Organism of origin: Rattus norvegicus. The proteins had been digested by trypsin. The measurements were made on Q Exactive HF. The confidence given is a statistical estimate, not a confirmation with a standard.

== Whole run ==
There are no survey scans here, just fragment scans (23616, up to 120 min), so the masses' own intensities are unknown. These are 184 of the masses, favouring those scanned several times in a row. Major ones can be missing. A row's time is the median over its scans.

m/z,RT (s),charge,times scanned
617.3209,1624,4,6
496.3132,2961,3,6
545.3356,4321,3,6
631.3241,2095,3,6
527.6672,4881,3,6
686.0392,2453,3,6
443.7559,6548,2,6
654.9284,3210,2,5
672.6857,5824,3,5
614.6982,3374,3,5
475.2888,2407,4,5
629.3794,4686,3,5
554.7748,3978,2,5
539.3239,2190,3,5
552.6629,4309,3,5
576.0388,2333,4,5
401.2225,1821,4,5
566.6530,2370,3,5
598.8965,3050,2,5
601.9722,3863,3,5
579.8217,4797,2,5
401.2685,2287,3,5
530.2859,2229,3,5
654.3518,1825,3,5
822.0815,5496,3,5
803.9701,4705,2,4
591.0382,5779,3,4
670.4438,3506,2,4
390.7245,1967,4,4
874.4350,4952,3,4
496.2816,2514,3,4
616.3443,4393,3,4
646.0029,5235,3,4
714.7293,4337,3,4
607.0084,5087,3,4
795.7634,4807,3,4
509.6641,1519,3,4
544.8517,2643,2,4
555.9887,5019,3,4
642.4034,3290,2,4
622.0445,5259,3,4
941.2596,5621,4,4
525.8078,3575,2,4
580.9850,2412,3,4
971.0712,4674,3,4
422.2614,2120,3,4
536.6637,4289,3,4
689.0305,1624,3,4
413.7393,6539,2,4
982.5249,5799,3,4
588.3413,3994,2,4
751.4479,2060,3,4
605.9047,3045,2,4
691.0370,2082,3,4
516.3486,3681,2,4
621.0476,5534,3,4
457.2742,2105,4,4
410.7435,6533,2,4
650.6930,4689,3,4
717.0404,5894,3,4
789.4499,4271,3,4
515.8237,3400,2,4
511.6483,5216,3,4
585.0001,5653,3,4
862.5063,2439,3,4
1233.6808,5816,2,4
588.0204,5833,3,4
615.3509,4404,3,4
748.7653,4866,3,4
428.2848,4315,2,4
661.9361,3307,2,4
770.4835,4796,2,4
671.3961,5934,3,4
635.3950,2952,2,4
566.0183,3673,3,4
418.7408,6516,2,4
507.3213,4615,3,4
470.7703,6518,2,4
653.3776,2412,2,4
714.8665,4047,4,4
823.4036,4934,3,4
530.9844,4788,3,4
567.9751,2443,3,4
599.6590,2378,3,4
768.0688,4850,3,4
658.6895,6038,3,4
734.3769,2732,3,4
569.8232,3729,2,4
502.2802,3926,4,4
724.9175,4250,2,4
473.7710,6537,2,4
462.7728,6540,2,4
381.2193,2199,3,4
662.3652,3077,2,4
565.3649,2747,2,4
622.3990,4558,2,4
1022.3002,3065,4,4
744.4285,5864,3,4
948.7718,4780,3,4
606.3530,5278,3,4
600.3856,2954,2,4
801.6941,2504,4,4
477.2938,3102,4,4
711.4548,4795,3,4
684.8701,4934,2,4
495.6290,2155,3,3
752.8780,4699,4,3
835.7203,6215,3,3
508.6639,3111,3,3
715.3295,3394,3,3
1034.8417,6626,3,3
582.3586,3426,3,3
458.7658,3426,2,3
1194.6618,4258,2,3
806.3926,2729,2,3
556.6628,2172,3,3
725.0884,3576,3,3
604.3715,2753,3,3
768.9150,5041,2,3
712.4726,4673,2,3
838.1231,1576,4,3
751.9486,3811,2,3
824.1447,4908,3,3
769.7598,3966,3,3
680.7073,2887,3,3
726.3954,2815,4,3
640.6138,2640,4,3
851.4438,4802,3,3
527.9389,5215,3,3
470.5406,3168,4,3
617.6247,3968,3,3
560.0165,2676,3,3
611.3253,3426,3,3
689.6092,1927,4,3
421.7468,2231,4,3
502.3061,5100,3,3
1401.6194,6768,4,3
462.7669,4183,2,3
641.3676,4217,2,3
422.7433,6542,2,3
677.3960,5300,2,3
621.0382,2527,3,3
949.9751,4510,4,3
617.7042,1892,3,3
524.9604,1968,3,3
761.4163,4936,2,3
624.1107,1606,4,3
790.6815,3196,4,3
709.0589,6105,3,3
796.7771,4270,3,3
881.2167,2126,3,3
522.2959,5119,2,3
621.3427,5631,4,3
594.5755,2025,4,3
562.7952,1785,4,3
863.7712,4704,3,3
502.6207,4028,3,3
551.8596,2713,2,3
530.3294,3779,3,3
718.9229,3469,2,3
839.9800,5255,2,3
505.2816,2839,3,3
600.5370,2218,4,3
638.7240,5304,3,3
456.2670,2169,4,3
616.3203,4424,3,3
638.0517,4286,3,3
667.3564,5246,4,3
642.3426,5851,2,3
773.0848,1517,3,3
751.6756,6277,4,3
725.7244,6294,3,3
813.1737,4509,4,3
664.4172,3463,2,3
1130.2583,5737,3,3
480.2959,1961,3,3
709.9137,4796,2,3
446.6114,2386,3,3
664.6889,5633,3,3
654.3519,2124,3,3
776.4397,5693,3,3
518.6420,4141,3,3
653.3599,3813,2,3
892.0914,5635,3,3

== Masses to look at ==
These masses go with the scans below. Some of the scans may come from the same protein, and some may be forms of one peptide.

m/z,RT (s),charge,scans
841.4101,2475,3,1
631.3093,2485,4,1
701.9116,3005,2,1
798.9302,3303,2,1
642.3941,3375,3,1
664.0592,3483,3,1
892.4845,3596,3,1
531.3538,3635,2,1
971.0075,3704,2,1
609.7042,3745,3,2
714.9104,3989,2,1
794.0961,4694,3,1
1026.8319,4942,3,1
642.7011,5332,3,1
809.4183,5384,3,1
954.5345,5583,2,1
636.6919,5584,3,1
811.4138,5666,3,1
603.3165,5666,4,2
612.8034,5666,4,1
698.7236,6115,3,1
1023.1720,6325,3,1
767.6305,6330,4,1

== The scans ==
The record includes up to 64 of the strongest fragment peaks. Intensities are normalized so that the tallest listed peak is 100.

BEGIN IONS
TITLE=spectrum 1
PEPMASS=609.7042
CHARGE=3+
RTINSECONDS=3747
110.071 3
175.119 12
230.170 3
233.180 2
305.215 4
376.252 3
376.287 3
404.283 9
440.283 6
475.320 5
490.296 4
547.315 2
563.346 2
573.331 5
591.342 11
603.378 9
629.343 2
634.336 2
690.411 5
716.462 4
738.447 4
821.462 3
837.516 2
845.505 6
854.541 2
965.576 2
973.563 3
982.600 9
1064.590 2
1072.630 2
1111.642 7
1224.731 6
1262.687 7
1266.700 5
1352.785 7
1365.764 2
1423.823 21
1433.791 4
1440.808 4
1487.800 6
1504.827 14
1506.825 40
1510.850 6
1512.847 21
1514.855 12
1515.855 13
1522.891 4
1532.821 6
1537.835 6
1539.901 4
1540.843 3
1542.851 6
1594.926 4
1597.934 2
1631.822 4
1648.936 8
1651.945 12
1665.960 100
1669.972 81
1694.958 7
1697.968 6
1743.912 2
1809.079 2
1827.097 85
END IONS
Best match: (tmtpro)-ALNIFDRELK(tmtpro)
Assignment confidence: 90%
From: Arginine-hydroxylase NDUFAF5, mitochondrial (Ndufaf5, B2GV71)
Matched peaks: 1827.097 (precursor), 603.378 (b3), 1111.642 (y6), 1224.731 (y7), 716.462 (b4), 305.215 (cleaved tag), 376.252 (b1), 547.315 (y6-H2O^2)

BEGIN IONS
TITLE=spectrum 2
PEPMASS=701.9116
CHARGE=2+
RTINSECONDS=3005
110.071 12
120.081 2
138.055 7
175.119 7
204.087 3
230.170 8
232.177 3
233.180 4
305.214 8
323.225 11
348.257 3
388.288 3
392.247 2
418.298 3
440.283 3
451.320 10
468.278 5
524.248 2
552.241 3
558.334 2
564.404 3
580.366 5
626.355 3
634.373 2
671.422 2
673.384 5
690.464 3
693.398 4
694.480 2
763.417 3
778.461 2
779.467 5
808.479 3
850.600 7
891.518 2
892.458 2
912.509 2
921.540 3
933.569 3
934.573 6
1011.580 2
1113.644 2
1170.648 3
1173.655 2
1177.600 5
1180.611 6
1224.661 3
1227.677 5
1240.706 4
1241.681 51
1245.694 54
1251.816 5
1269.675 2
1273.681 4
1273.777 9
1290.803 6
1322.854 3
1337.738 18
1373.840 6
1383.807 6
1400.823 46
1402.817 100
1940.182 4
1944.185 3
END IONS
Best match: (tmtpro)-SVVLMSHLGR
Assignment confidence: 40%
From: Phosphoglycerate kinase 1 (Pgk1, P16617), if the peptide is right
Matched peaks: 1402.817 (precursor), 110.071 (imm H), 305.214 (cleaved tag), 175.119 (y1), 693.398 (precursor-NH3^2), 921.540 (b6), 392.247 (b1), 912.509 (y8), 1011.580 (y9)

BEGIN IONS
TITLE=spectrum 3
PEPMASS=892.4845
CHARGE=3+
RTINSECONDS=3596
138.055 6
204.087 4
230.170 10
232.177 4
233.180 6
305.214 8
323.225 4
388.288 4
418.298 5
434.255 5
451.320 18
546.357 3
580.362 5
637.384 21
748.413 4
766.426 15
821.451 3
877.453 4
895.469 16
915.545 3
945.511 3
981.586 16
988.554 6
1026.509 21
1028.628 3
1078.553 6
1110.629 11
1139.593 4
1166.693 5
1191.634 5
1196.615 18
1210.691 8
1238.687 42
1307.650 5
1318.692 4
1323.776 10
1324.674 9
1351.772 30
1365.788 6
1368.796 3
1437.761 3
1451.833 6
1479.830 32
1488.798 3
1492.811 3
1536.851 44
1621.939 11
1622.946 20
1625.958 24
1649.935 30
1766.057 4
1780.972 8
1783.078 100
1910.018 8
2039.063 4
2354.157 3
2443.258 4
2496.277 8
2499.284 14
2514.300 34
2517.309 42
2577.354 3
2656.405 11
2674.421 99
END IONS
Best match: (tmtpro)-EK(tmtpro)DEQIQGLMEEGEK(tmtpro)
Assignment confidence: 99%
From: TATA element modulatory factor 1 (Tmf1, A0A0G2JZ48)
Matched peaks: 1536.851 (b8), 1238.687 (b5), 1479.830 (b7), 1649.935 (b9), 1351.772 (b6), 1026.509 (y6), 637.384 (y3), 1622.946 (a9 isotope), 1196.615 (y8), 451.320 (y1), 895.469 (y5), 981.586 (b3), 766.426 (y4), 1110.629 (b4), 1621.939 (a9), 1323.776 (a6), 1324.674 (y9), 1210.691 (a5), 1780.972 (b10), 1910.018 (b11), 305.214 (cleaved tag), 1451.833 (a7), 1307.650 (y9-NH3), 580.362 (y2), 434.255 (b1), 1139.593 (y7), 2039.063 (b12), 877.453 (y5-H2O), 748.413 (y4-H2O), 1437.761 (y10)

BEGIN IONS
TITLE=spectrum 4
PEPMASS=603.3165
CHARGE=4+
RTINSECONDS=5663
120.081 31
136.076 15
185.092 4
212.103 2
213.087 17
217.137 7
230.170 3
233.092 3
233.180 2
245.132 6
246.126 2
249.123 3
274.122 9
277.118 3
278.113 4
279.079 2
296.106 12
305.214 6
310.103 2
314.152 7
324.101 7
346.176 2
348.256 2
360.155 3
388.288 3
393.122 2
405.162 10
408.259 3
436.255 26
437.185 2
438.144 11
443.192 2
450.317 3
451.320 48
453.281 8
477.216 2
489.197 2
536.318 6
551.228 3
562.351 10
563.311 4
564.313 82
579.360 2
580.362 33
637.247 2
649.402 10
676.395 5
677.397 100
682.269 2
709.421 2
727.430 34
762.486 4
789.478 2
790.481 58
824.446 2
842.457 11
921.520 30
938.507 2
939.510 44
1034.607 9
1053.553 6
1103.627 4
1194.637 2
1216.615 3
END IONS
Best match: (tmtpro)-MQLIMLC(cam)YNPDFEK(tmtpro)
Assignment confidence: 99%
From: Glutathione S-transferase Mu 1 (Gstm1, P04905)
Matched peaks: 677.397 (b3), 564.313 (b2), 790.481 (b4), 451.320 (y1), 939.510 (y5), 727.430 (y3), 580.362 (y2), 120.081 (imm F), 921.520 (b5), 436.255 (b1), 213.087 (internal-PD), 136.076 (imm Y), 296.106 (internal-C(cam)Y-CO), 438.144 (internal-C(cam)YN), 842.457 (y4), 649.402 (a3), 405.162 (internal-MLC(cam)), 562.351 (y2-H2O), 1034.607 (b6), 274.122 (internal-LC(cam)), 324.101 (internal-C(cam)Y), 217.137 (internal-IM-CO), 536.318 (a2), 1053.553 (y6), 305.214 (cleaved tag), 245.132 (internal-IM), 278.113 (internal-YN), 185.092 (internal-PD-CO), 762.486 (a4), 249.123 (internal-FE-CO), 360.155 (internal-PDF), 408.259 (a1), 277.118 (internal-FE), 1216.615 (y7), 551.228 (internal-LC(cam)YN), 437.185 (internal-LC(cam)Y), 824.446 (y4-H2O), 489.197 (internal-PDFE), 1194.637 (b7), 246.126 (internal-LC(cam)-CO), 709.421 (y3-H2O), 212.103 (internal-NP)

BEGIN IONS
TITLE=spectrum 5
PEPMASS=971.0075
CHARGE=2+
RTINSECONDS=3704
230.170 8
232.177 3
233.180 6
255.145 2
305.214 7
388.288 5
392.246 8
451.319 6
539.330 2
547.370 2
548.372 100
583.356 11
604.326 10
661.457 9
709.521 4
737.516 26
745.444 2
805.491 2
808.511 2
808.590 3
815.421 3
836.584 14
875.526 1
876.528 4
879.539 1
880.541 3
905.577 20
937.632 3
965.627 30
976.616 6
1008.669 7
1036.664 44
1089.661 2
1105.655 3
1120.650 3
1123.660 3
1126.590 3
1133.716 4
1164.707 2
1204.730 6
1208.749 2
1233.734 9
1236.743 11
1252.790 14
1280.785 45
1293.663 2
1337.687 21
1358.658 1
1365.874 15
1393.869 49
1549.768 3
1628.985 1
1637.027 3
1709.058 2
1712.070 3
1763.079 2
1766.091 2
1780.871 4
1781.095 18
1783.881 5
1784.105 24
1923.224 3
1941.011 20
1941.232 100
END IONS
Best match: (tmtpro)-SPDPNPVMTDTPIPR
Assignment confidence: 90%
From: Neogenin (Neo1, P97603)
Matched peaks: 1337.687 (y12), 1941.011 (precursor), 583.356 (y5), 604.326 (b3), 392.246 (b1), 305.214 (cleaved tag), 1549.768 (y14), 1126.590 (y10), 815.421 (b5), 255.145 (y2-NH3), 1358.658 (b10)

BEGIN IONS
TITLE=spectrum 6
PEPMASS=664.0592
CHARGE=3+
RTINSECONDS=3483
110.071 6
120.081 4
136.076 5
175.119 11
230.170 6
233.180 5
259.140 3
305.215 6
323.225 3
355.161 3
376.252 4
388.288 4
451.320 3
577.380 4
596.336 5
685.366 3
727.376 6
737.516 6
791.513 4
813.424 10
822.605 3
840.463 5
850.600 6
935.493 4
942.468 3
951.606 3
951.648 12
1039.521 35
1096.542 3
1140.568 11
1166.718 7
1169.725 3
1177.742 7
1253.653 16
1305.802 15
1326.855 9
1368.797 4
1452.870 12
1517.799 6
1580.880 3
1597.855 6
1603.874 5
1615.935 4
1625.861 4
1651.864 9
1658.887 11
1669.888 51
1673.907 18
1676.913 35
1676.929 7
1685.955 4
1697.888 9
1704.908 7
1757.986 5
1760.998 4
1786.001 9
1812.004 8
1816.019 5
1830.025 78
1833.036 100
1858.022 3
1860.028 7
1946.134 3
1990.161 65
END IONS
Best match: (tmtpro)-K(tmtpro)LTPEQFYVTR
Assignment confidence: 99%
From: Methionine-R-sulfoxide reductase B2, mitochondrial (Msrb2, Q4FZX5)
Matched peaks: 1990.161 (precursor), 1039.521 (y8), 1253.653 (y10), 1305.802 (b6), 1452.870 (b7), 951.648 (b3), 1140.568 (y9), 175.119 (y1), 813.424 (y6), 1177.742 (b5), 737.516 (b1), 305.215 (cleaved tag), 850.600 (b2), 136.076 (imm Y), 1615.935 (b8), 120.081 (imm F), 822.605 (a2), 259.140 (y2-NH3), 685.366 (y5), 355.161 (internal-PEQ), 942.468 (y7)

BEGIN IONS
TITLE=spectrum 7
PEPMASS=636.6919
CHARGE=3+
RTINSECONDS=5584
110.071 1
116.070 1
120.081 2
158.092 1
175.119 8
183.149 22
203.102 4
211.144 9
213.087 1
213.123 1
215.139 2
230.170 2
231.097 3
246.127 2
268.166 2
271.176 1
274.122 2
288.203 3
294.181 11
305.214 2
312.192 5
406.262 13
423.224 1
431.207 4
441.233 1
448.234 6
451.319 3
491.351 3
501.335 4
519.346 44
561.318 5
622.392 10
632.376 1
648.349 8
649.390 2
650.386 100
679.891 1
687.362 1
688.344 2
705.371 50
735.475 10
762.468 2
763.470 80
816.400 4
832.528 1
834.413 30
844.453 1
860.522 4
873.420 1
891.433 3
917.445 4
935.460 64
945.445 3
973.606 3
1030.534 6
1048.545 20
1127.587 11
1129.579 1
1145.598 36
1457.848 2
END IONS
Best match: (tmtpro)-TLMLPLTEGSLC(cam)LR
Assignment confidence: 99%
From: Mitoguardin 2 (Miga2, A6JTY1)
Matched peaks: 650.386 (b3), 763.470 (b4), 935.460 (y8), 705.371 (y6), 519.346 (b2), 1145.598 (y10), 834.413 (y7), 183.149 (internal-LP-CO), 1048.545 (y9), 406.262 (b1), 1127.587 (y10-H2O), 294.181 (internal-PLT-H2O), 622.392 (a3), 735.475 (a4), 211.144 (internal-LP), 648.349 (y5), 175.119 (y1), 1030.534 (y9-H2O), 448.234 (y3), 312.192 (internal-PLT), 561.318 (y4), 917.445 (y8-H2O), 860.522 (b5), 816.400 (y7-H2O), 431.207 (y3-NH3), 501.335 (b2-H2O), 203.102 (internal-TE-CO), 491.351 (a2), 973.606 (b6), 288.203 (y2), 231.097 (internal-TE), 688.344 (y6-NH3), 274.122 (internal-LC(cam)), 305.214 (cleaved tag), 215.139 (internal-LT), 246.127 (internal-LC(cam)-CO), 271.176 (y2-NH3), 632.376 (b3-H2O), 441.233 (internal-PLTE), 158.092 (y1-NH3), 687.362 (y6-H2O), 213.087 (internal-TE-H2O), 832.528 (a5)

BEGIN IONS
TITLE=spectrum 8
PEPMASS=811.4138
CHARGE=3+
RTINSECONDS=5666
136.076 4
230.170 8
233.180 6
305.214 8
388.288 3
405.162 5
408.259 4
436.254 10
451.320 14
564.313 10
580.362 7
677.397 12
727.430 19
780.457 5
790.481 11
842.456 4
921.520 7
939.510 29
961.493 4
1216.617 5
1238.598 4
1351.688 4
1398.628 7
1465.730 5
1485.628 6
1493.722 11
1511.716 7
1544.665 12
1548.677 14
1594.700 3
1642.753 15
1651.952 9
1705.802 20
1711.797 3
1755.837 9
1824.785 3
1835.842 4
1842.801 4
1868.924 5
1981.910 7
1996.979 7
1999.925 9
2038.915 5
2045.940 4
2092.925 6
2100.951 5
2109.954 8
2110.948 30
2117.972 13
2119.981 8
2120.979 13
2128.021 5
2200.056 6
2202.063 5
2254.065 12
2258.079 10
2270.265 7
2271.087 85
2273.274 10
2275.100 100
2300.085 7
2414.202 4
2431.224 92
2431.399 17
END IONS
Best match: unknown

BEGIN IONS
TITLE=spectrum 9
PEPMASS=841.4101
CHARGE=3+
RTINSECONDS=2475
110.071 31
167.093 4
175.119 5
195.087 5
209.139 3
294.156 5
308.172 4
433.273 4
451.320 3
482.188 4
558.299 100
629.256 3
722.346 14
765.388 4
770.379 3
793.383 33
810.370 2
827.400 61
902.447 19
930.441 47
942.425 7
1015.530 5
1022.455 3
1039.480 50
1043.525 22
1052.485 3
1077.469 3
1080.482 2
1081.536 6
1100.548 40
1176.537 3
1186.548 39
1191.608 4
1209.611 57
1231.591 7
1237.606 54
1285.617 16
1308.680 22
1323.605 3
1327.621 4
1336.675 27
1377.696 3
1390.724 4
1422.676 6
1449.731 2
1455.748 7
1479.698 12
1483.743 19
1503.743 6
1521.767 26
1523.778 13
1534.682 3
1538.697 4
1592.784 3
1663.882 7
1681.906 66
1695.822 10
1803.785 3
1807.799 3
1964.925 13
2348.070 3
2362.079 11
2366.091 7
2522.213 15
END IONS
Best match: (tmtpro)-QC(cam)EAHLGHVFPDGPDPTGQR
Assignment confidence: 99%
From: Methionine-R-sulfoxide reductase B2, mitochondrial (Msrb2, Q4FZX5)
Matched peaks: 558.299 (y5), 827.400 (y8), 1209.611 (a8), 1237.606 (b8), 1039.480 (y10), 930.441 (b5), 1100.548 (b7), 1186.548 (y11), 793.383 (b4), 110.071 (imm H), 1336.675 (b9), 1308.680 (a9), 1043.525 (b6), 902.447 (a5), 1483.743 (b10), 1285.617 (y12), 2522.213 (precursor), 722.346 (b3), 1964.925 (b15), 1479.698 (y14), 1695.822 (b12), 1455.748 (a10), 942.425 (y9), 1422.676 (y13), 1015.530 (a6), 294.156 (internal-GHV), 175.119 (y1), 195.087 (internal-GH), 433.273 (b1), 482.188 (internal-PDGPD), 765.388 (a4), 308.172 (internal-HLG), 167.093 (internal-GH-CO), 1592.784 (y15), 1022.455 (y10-NH3), 770.379 (y7), 810.370 (y8-NH3)

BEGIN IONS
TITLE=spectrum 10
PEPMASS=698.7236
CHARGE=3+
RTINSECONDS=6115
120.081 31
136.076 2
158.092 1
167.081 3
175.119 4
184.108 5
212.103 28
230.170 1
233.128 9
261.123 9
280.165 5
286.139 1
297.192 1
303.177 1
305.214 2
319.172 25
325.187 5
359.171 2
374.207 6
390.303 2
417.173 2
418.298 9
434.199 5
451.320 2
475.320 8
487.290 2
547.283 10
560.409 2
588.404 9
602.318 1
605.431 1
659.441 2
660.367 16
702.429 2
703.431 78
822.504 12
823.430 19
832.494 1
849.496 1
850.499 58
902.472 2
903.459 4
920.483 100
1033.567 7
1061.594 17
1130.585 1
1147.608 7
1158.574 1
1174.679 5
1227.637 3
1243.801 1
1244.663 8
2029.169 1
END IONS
Best match: (tmtpro)-LGLDFPNLPYLIDGSR
Assignment confidence: 99%
From: Glutathione S-transferase Mu 1 (Gstm1, P04905)
Matched peaks: 920.483 (y8), 703.431 (b4), 850.499 (b5), 120.081 (imm F), 212.103 (internal-PN), 319.172 (y3), 823.430 (y7), 1061.594 (b7), 660.367 (y6), 822.504 (a5), 547.283 (y5), 261.123 (internal-PY), 588.404 (b3), 418.298 (b1), 233.128 (internal-PY-CO), 475.320 (b2), 1244.663 (y11), 1147.608 (y10), 1033.567 (y9), 374.207 (internal-LPY), 1174.679 (b8), 434.199 (y4), 184.108 (internal-PN-CO), 325.187 (internal-PNL), 175.119 (y1), 903.459 (y8-NH3), 1227.637 (y11-NH3), 560.409 (a3), 136.076 (imm Y), 305.214 (cleaved tag), 390.303 (a1), 359.171 (internal-FPN), 417.173 (y4-NH3), 487.290 (internal-LPYL), 902.472 (y8-H2O), 158.092 (y1-NH3), 602.318 (internal-PYLID), 1130.585 (y10-NH3), 832.494 (b5-H2O), 286.139 (internal-GLD)

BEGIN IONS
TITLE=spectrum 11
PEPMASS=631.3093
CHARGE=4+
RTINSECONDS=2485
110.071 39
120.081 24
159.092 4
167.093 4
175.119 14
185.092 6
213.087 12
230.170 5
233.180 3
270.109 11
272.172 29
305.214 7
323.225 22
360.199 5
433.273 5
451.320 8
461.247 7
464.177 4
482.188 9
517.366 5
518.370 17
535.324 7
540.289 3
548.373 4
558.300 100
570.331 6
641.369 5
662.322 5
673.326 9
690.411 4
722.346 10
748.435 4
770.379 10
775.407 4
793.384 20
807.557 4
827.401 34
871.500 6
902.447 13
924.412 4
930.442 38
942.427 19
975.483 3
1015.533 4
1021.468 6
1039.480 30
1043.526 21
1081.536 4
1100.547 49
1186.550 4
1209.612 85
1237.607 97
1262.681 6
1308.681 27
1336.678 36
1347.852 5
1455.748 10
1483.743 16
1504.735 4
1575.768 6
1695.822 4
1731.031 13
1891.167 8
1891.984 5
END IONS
The same neutral mass as scan 9, in a different charge state and at about the same time. Recurring here: that scan's b12, y1, y5, y7, y8, y9, y10 and y11.
Best match: (tmtpro)-QC(cam)EAHLGHVFPDGPDPTGQR
Assignment confidence: 99%
From: Methionine-R-sulfoxide reductase B2, mitochondrial (Msrb2, Q4FZX5)
Matched peaks: 558.300 (y5), 1237.607 (b8), 1209.612 (a8), 1100.547 (b7), 110.071 (imm H), 930.442 (b5), 1336.678 (b9), 827.401 (y8), 1039.480 (y10), 1308.681 (a9), 120.081 (imm F), 1043.526 (b6), 793.384 (b4), 942.427 (y9), 1483.743 (b10), 175.119 (y1), 902.447 (a5), 213.087 (internal-PD), 270.109 (internal-PDG), 1455.748 (a10), 770.379 (y7), 722.346 (b3), 482.188 (internal-PDGPD), 673.326 (y6), 461.247 (y4), 305.214 (cleaved tag), 185.092 (internal-PD-CO), 1575.768 (y15-NH3), 1021.468 (y10-H2O), 433.273 (b1), 360.199 (y3), 924.412 (y9-H2O), 1015.533 (a6), 1186.550 (y11), 1695.822 (b12), 540.289 (y5-H2O)

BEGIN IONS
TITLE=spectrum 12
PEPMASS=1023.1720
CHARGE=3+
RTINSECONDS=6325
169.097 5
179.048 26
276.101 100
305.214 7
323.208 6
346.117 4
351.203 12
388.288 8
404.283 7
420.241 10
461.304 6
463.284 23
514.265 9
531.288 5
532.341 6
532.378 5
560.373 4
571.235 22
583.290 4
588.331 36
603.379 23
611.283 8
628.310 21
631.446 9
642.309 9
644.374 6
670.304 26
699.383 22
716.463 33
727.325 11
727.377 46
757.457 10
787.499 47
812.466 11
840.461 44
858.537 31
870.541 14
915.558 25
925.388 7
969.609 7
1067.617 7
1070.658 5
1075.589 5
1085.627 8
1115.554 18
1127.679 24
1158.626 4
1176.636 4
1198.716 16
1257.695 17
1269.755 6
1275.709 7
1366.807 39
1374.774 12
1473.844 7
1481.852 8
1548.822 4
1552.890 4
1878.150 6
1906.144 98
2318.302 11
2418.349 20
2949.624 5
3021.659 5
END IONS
Best match: (tmtpro)-DC(triox)VGSEVENAC(cam)ANPAAGTVILLENLR
Assignment confidence: 90%
From: Phosphoglycerate kinase 1 (Pgk1, P16617)
Matched peaks: 1366.807 (y13), 670.304 (b3), 1127.679 (y10), 571.235 (b2), 1198.716 (y11), 870.541 (y7), 727.325 (b4), 757.457 (y6), 420.241 (b1), 642.309 (a3), 514.265 (y4-NH3), 969.609 (y8), 305.214 (cleaved tag), 925.388 (b6-H2O), 644.374 (y5), 1269.755 (y12), 1070.658 (y9), 531.288 (y4), 346.117 (internal-NAC(cam))

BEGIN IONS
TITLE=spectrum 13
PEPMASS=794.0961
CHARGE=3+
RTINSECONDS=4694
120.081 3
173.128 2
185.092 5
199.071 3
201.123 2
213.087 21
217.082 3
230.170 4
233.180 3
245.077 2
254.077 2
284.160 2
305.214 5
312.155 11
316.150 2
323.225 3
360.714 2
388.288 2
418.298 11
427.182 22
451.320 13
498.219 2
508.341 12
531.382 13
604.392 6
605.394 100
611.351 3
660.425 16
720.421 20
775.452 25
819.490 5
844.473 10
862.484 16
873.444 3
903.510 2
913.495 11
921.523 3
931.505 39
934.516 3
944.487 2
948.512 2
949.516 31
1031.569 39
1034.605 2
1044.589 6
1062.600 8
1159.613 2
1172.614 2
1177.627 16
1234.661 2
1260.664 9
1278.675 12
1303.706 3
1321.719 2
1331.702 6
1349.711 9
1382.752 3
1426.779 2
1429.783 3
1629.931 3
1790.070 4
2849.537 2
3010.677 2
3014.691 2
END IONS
Best match: (tmtpro)-LLEDSSLDTAPDVDPGK(tmtpro)
Assignment confidence: 99%
From: RAS protein activator like 1 (Rasal1, D3ZHY9)
Matched peaks: 605.394 (y3), 931.505 (b6-H2O), 1031.569 (y7), 949.516 (b6), 775.452 (b4), 427.182 (internal-PDVD), 213.087 (internal-PD), 720.421 (y4), 1177.627 (b8), 660.425 (b3), 862.484 (b5), 531.382 (b2), 451.320 (y1), 508.341 (y2), 1278.675 (b9), 312.155 (internal-PDV), 418.298 (b1), 844.473 (b5-H2O), 1349.711 (b10), 1260.664 (b9-H2O), 1062.600 (b7), 1044.589 (b7-H2O), 1331.702 (b10-H2O), 819.490 (y5), 185.092 (internal-PD-CO), 305.214 (cleaved tag), 934.516 (y6), 921.523 (a6), 199.071 (internal-DT-H2O), 217.082 (internal-DT), 201.123 (internal-SL), 316.150 (internal-SLD), 1034.605 (a7), 173.128 (internal-SL-CO), 1321.719 (a10), 1159.613 (b8-H2O), 245.077 (internal-ED), 360.714 (y4^2)

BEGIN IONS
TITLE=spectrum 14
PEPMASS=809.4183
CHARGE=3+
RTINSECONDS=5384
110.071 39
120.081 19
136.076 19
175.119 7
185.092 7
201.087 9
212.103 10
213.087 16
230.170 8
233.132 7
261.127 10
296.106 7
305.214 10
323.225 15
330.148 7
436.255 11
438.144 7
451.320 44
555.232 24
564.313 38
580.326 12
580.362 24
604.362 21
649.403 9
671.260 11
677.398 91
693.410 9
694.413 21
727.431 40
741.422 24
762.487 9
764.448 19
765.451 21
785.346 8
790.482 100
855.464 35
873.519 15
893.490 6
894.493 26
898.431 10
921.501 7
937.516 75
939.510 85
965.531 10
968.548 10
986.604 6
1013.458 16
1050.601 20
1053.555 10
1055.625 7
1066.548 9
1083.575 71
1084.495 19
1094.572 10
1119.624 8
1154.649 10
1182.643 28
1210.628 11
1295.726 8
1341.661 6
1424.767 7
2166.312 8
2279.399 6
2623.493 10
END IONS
Relative to scan 4, this peptide measures about 16.00 Da heavier. Shared peaks include that scan's b2, b3, b4, y1, y2, y3, y5 and y6. Shifted by that mass: that scan's b5 to 937.516, b6 to 1050.601, b7 to 1210.628.
Best match: (tmtpro)-MQLIM(ox)LC(cam)YNPDFEK(tmtpro)
Assignment confidence: 99%
From: Glutathione S-transferase Mu 1 (Gstm1, P04905)
Matched peaks: 790.482 (b4), 677.398 (b3), 939.510 (y5), 937.516 (b5), 451.320 (y1), 727.431 (y3), 564.313 (b2), 1182.643 (a7), 580.362 (y2), 1050.601 (b6), 136.076 (imm Y), 120.081 (imm F), 213.087 (internal-PD), 873.519 (b5-CH4SO), 1210.628 (b7), 436.255 (b1), 1053.555 (y6), 305.214 (cleaved tag), 212.103 (internal-NP), 261.127 (internal-IM(ox)), 762.487 (a4), 649.403 (a3), 921.501 (y5-H2O), 233.132 (internal-IM(ox)-CO), 185.092 (internal-PD-CO), 438.144 (internal-C(cam)YN), 986.604 (b6-CH4SO)

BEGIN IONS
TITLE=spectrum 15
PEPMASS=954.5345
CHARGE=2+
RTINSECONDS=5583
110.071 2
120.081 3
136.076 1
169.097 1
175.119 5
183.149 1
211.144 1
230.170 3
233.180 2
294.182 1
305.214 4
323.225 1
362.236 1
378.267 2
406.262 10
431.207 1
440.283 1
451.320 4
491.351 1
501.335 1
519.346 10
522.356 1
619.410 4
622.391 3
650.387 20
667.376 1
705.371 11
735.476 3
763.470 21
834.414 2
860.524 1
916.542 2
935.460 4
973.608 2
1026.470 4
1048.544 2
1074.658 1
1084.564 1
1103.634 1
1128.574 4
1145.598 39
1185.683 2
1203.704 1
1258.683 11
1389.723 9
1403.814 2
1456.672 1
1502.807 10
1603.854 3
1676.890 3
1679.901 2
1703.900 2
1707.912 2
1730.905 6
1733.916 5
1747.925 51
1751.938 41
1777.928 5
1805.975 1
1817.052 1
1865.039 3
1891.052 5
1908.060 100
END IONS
The same neutral mass as scan 7, at another charge and at about the same time. Recurring here: scan 7's b5, b6, y1, y6, y7, y8, y9 and y10.
Best match: (tmtpro)-TLMLPLTEGSLC(cam)LR
Assignment confidence: 99%
From: Mitoguardin 2 (Miga2, A6JTY1)
Matched peaks: 1908.060 (precursor), 1145.598 (y10), 763.470 (b4), 650.387 (b3), 1258.683 (y11), 705.371 (y6), 406.262 (b1), 1502.807 (y13), 519.346 (b2), 1389.723 (y12), 175.119 (y1), 305.214 (cleaved tag), 1128.574 (y10-NH3), 935.460 (y8), 735.476 (a4), 622.391 (a3), 973.608 (b6), 1185.683 (b8-H2O), 834.414 (y7), 1048.544 (y9), 378.267 (a1), 431.207 (y3-NH3), 491.351 (a2), 1074.658 (b7), 501.335 (b2-H2O), 860.524 (b5), 1203.704 (b8)

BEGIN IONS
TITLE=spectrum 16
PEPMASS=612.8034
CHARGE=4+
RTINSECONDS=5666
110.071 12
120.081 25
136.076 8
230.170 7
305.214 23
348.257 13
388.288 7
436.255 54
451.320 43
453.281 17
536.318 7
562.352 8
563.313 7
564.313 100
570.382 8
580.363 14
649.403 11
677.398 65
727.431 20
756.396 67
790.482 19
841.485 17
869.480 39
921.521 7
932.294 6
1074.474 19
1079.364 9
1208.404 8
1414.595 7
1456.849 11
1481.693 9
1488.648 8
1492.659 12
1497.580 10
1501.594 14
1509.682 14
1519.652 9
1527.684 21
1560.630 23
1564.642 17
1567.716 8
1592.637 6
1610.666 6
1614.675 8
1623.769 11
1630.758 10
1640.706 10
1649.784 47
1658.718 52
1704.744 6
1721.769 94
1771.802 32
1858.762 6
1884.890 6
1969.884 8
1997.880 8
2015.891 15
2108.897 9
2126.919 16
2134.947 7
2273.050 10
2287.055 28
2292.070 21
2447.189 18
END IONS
Compared with scan 4, this peptide measures about 37.95 Da heavier. The peaks in common include that scan's b1, b2, b3, b4, b5, y1, y2 and y3.
Best match: (tmtpro)-MQLIMLC(cam)YNPDFEK(tmtpro) with a calcium ion in place of two protons (+37.947 Da) (unlocalised)
Assignment confidence: 90%
From: Glutathione S-transferase Mu 1 (Gstm1, P04905)
Matched peaks: 564.313 (b2), 1721.769 (b11), 677.398 (b3), 436.255 (b1), 1658.718 (y10), 451.320 (y1), 1771.802 (y11), 120.081 (imm F), 305.214 (cleaved tag), 1527.684 (y9), 727.431 (y3), 1074.474 (y6-NH3), 790.482 (b4), 580.363 (y2), 649.403 (a3), 1640.706 (y10-H2O), 1997.880 (b13), 136.076 (imm Y), 562.352 (y2-H2O), 1969.884 (a13), 536.318 (a2), 1414.595 (y8), 921.521 (b5), 1884.890 (y12), 1704.744 (b11-NH3)

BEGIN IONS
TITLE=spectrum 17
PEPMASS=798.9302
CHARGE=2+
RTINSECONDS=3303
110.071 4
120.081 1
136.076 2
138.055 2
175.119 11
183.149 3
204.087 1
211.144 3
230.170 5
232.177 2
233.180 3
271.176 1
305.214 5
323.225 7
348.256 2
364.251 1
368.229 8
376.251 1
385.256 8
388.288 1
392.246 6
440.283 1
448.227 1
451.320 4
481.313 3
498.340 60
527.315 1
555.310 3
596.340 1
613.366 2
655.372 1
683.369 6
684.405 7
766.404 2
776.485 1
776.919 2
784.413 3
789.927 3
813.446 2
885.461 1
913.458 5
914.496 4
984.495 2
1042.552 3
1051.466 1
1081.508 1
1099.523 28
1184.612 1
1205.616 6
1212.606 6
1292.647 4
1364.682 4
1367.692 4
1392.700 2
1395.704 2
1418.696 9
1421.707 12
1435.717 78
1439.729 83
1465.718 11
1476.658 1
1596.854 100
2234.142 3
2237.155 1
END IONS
Best match: (tmtpro)-SYQTEADLPIR
Assignment confidence: 99%
From: Zinc finger protein 638 (Zfp638, A0ABK0LYF2)
Matched peaks: 1596.854 (precursor), 498.340 (y4), 1099.523 (b7), 175.119 (y1), 385.256 (y3), 368.229 (y3-NH3), 684.405 (y6), 1212.606 (b8), 683.369 (b3), 1205.616 (y10), 392.246 (b1), 305.214 (cleaved tag), 913.458 (b5), 914.496 (y8), 1042.552 (y9), 789.927 (precursor-H2O^2), 784.413 (b4), 555.310 (b2), 481.313 (y4-NH3), 984.495 (b6), 766.404 (b4-H2O), 613.366 (y5), 136.076 (imm Y), 813.446 (y7), 527.315 (a2), 364.251 (a1), 1081.508 (b7-H2O), 271.176 (y2-NH3), 596.340 (y5-NH3), 1184.612 (a8), 655.372 (a3), 885.461 (a5)

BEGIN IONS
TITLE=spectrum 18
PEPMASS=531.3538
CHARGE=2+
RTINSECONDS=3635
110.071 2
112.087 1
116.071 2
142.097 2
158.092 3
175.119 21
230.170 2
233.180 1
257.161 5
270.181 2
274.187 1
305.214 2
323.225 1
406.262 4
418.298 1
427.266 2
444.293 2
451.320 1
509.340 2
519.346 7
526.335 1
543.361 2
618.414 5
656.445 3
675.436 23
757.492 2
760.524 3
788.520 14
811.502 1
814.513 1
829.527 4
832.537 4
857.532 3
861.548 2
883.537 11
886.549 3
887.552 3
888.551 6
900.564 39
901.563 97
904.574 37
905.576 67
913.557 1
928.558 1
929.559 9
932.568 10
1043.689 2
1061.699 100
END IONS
Best match: (tmtpro)-TLVGLVR
Assignment confidence: 99%
From: Exportin 7 (Xpo7, F1LQM9)
Matched peaks: 1061.699 (precursor), 675.436 (b4), 175.119 (y1), 788.520 (b5), 519.346 (b2), 618.414 (b3), 257.161 (y2-NH3), 406.262 (b1), 760.524 (a5), 656.445 (y6), 158.092 (y1-NH3), 444.293 (y4), 543.361 (y5), 305.214 (cleaved tag), 427.266 (y4-NH3), 274.187 (y2), 112.087 (imm R-NH3), 526.335 (y5-NH3)

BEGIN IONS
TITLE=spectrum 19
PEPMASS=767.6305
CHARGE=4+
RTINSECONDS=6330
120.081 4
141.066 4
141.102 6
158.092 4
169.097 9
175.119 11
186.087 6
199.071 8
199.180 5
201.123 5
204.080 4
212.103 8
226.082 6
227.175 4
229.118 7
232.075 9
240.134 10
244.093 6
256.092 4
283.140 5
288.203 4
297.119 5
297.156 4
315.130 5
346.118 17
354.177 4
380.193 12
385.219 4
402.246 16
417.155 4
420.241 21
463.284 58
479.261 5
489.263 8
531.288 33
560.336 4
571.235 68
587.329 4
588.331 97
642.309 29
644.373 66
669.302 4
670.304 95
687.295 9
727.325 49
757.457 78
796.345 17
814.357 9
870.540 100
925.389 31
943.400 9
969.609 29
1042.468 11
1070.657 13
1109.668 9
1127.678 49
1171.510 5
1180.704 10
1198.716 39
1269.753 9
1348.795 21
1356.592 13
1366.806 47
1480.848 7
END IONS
Same neutral mass as scan 12, at another charge and at about the same time. Recurring here: that scan's y6, y7, y8, y9, y10, y11, y12 and y13.
Best match: (tmtpro)-DC(triox)VGSEVENAC(cam)ANPAAGTVILLENLR
Assignment confidence: 90%
From: Phosphoglycerate kinase 1 (Pgk1, P16617)
Matched peaks: 870.540 (y7), 670.304 (b3), 757.457 (y6), 571.235 (b2), 644.373 (y5), 727.325 (b4), 1127.678 (y10), 1366.806 (y13), 1198.716 (y11), 531.288 (y4), 925.389 (b6-H2O), 642.309 (a3), 969.609 (y8), 1348.795 (y13-H2O), 420.241 (b1), 346.118 (internal-NAC(cam)), 796.345 (b5-H2O), 402.246 (y3), 1356.592 (b10), 1070.657 (y9), 1042.468 (b7), 175.119 (y1), 1180.704 (y11-H2O), 240.134 (internal-PAA), 232.075 (internal-AC(cam)), 943.400 (b6), 1269.753 (y12), 169.097 (internal-PA), 814.357 (b5), 1109.668 (y10-H2O), 212.103 (internal-NP), 229.118 (internal-EV), 1480.848 (y14), 141.102 (internal-PA-CO), 226.082 (internal-EN-H2O), 244.093 (internal-EN), 186.087 (internal-NA), 199.180 (internal-IL-CO), 201.123 (internal-TV), 1171.510 (b8), 315.130 (internal-ENA), 297.119 (internal-ENA-H2O), 283.140 (internal-ANP), 158.092 (y1-NH3), 354.177 (internal-ANPA), 227.175 (internal-IL), 417.155 (internal-NAC(cam)A), 385.219 (y3-NH3), 297.156 (internal-PAAG), 288.203 (y2), 204.080 (internal-AC(cam)-CO)

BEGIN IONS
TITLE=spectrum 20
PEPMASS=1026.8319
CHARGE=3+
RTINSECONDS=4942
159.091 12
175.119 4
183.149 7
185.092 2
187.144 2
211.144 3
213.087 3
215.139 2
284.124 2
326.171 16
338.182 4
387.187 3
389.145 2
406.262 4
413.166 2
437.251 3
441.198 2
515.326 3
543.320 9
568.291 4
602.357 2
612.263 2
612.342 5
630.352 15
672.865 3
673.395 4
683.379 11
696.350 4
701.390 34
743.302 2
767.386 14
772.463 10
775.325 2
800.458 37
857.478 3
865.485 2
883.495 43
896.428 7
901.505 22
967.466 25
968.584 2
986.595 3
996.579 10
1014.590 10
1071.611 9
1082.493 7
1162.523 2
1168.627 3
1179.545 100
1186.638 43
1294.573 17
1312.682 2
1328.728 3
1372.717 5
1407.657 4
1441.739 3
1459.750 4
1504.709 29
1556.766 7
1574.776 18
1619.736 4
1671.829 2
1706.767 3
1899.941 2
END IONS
Best match: (tmtpro)-THSAVTLGDWSDPLDPDAEAQMVYR
Assignment confidence: 99%
From: RAS protein activator like 1 (Rasal1, D3ZHY9)
Matched peaks: 1179.545 (y10), 883.495 (b6-H2O), 1186.638 (b9), 800.458 (b5), 701.390 (b4), 1504.709 (y13), 967.466 (y8), 901.505 (b6), 1574.776 (b12), 1294.573 (y11), 326.171 (internal-DPL), 630.352 (b3), 767.386 (y6), 159.091 (imm W), 683.379 (b4-H2O), 772.463 (a5), 996.579 (b7-H2O), 1014.590 (b7), 543.320 (b2), 1071.611 (b8), 896.428 (y7), 183.149 (internal-PL-CO), 1556.766 (b12-H2O), 1082.493 (y9), 612.342 (b3-H2O), 1372.717 (b10), 696.350 (y5), 568.291 (y4), 338.182 (y2), 406.262 (b1), 175.119 (y1), 1459.750 (b11), 1407.657 (y12), 673.395 (a4), 1619.736 (y14), 1706.767 (y15), 1168.627 (b9-H2O), 213.087 (internal-DP), 1441.739 (b11-H2O), 437.251 (y3), 211.144 (internal-PL), 387.187 (internal-TLGD), 986.595 (a7), 515.326 (a2), 1162.523 (y10-NH3), 602.357 (a3), 441.198 (internal-DPLD), 185.092 (internal-DP-CO), 1899.941 (b15), 413.166 (internal-PDAE), 187.144 (internal-TL-CO), 284.124 (internal-PDA), 1671.829 (b13), 215.139 (internal-TL), 612.263 (internal-PDAEAQ), 389.145 (internal-DWS)

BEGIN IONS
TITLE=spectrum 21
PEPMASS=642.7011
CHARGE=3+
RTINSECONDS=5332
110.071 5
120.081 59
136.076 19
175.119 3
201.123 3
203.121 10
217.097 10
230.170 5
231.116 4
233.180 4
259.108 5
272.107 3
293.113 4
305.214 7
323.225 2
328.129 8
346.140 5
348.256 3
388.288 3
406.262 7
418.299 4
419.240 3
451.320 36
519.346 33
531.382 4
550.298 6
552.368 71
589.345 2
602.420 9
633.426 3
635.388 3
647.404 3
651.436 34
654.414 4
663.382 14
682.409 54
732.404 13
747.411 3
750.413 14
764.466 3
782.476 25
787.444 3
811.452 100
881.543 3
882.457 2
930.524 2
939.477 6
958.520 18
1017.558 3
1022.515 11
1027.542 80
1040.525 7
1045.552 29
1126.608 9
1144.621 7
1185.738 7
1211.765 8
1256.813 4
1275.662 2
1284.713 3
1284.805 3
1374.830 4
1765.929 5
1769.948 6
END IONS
Best match: (tmtpro)-TLYEFSVMVTK(tmtpro)
Assignment confidence: 99%
From: Neogenin (Neo1, P97603)
Matched peaks: 811.452 (b4), 1027.542 (b6-H2O), 552.368 (y2), 120.081 (imm F), 682.409 (b3), 451.320 (y1), 651.436 (y3), 519.346 (b2), 1045.552 (b6), 782.476 (y4), 136.076 (imm Y), 958.520 (b5), 203.121 (internal-VM-CO), 1126.608 (b7-H2O), 406.262 (b1), 305.214 (cleaved tag), 1144.621 (b7), 654.414 (a3), 293.113 (internal-YE), 231.116 (internal-VM), 1017.558 (a6), 881.543 (y5), 633.426 (y3-H2O), 201.123 (internal-VT), 764.466 (y4-H2O), 1275.662 (b8), 930.524 (a5)

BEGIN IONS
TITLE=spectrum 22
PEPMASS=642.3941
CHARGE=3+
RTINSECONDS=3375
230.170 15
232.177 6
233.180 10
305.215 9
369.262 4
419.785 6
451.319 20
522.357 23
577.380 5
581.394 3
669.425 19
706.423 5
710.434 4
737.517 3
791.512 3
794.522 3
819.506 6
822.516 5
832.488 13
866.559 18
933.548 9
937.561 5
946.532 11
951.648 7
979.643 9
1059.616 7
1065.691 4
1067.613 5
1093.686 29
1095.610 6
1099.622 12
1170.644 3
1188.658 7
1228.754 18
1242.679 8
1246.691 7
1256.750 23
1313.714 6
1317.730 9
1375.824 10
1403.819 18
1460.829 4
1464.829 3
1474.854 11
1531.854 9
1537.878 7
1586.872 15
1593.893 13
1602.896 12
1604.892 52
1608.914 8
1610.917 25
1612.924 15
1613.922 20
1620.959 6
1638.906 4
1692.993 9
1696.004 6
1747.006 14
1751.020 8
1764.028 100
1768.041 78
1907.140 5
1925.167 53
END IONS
Best match: (tmtpro)-K(tmtpro)ELNYFAK(tmtpro)
Assignment confidence: 99%
From: Phosphoglycerate kinase 1 (Pgk1, P16617)
Matched peaks: 1925.167 (precursor), 1093.686 (b4), 522.357 (y2), 1256.750 (b5), 451.319 (y1), 669.425 (y3), 1403.819 (b6), 1228.754 (a5), 866.559 (b2), 832.488 (y4), 1474.854 (b7), 946.532 (y5), 1375.824 (a6), 305.215 (cleaved tag), 979.643 (b3), 951.648 (a3), 1059.616 (y6), 1188.658 (y7), 1065.691 (a4), 369.262 (b1^2), 1170.644 (y7-H2O), 737.517 (b1)

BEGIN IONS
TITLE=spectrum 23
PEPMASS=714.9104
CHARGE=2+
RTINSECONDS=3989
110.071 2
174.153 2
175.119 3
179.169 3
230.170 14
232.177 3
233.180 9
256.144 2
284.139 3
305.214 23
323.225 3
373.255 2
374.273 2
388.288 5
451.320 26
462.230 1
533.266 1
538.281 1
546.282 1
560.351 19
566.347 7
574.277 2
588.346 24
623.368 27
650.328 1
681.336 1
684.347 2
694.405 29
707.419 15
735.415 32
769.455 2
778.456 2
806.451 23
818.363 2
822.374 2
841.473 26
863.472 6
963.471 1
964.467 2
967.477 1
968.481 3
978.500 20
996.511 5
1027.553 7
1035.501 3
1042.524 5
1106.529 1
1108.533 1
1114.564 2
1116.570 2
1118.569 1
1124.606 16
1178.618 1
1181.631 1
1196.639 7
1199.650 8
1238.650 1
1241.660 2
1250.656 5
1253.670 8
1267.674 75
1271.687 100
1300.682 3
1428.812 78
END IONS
Best match: (tmtpro)-PWFAGDK(tmtpro)
Assignment confidence: 99%
From: Glutathione S-transferase Mu 1 (Gstm1, P04905) (or a close relative)
Matched peaks: 1428.812 (precursor), 735.415 (b3), 694.405 (y4), 623.368 (y3), 451.320 (y1), 841.473 (y5), 588.346 (b2), 305.214 (cleaved tag), 806.451 (b4), 978.500 (b6), 560.351 (a2), 707.419 (a3), 1027.553 (y6), 566.347 (y2), 863.472 (b5), 778.456 (a4), 374.273 (a1)

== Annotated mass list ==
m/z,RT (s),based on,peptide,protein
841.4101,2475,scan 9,(tmtpro)-QC(cam)EAHLGHVFPDGPDPTGQR,Msrb2
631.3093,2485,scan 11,(tmtpro)-QC(cam)EAHLGHVFPDGPDPTGQR,Msrb2
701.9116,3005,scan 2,(tmtpro)-SVVLMSHLGR (only a guess),"Pgk1, if the peptide is right"
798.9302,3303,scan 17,(tmtpro)-SYQTEADLPIR,Zfp638
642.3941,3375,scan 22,(tmtpro)-K(tmtpro)ELNYFAK(tmtpro),Pgk1
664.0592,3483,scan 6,(tmtpro)-K(tmtpro)LTPEQFYVTR,Msrb2
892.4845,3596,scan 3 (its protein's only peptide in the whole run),(tmtpro)-EK(tmtpro)DEQIQGLMEEGEK(tmtpro),Tmf1 (rests on one peptide)
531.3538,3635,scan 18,(tmtpro)-TLVGLVR,Xpo7
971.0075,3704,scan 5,(tmtpro)-SPDPNPVMTDTPIPR,Neo1
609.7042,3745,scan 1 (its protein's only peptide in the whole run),(tmtpro)-ALNIFDRELK(tmtpro),Ndufaf5 (rests on one peptide)
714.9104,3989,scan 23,(tmtpro)-PWFAGDK(tmtpro),Gstm1 (or a close relative)
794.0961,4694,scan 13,(tmtpro)-LLEDSSLDTAPDVDPGK(tmtpro),Rasal1
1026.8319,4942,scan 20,(tmtpro)-THSAVTLGDWSDPLDPDAEAQMVYR,Rasal1
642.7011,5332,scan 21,(tmtpro)-TLYEFSVMVTK(tmtpro),Neo1
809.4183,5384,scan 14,(tmtpro)-MQLIM(ox)LC(cam)YNPDFEK(tmtpro),Gstm1
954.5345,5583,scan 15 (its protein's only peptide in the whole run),(tmtpro)-TLMLPLTEGSLC(cam)LR,Miga2 (rests on one peptide)
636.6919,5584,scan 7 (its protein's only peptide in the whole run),(tmtpro)-TLMLPLTEGSLC(cam)LR,Miga2 (rests on one peptide)
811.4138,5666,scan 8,unlabelled,-
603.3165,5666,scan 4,(tmtpro)-MQLIMLC(cam)YNPDFEK(tmtpro),Gstm1
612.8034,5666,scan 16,(tmtpro)-MQLIMLC(cam)YNPDFEK(tmtpro) with a calcium ion in place of two protons (+37.947 Da); the site is not settled,Gstm1
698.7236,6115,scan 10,(tmtpro)-LGLDFPNLPYLIDGSR,Gstm1
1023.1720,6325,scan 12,(tmtpro)-DC(triox)VGSEVENAC(cam)ANPAAGTVILLENLR,Pgk1
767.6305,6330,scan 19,(tmtpro)-DC(triox)VGSEVENAC(cam)ANPAAGTVILLENLR,Pgk1

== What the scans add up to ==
- Scans 4, 10, 14, 16 and 23: 3 peptides of Glutathione S-transferase Mu 1 (Gstm1, P04905). These scans cover residues 53-68, 109-122 and 146-152 of its 218 residues. 1 of the peptides could also come from a close relative.
- Scans 5 and 21: 2 peptides of Neogenin (Neo1, P97603). These scans cover residues 893-903 and 1147-1161 of its 1377 residues.
- Scans 6, 9 and 11: 2 peptides of Methionine-R-sulfoxide reductase B2, mitochondrial (Msrb2, Q4FZX5). These scans cover residues 49-59 and 140-159 of its 174 residues.
- Scans 12, 19 and 22: 2 peptides of Phosphoglycerate kinase 1 (Pgk1, P16617). These scans cover residues 98-123 and 192-199 of its 417 residues. Scan 2 may belong here too.
- Scans 13 and 20: 2 peptides of RAS protein activator like 1 (Rasal1, D3ZHY9). These scans cover residues 707-731 and 744-760 of its 801 residues.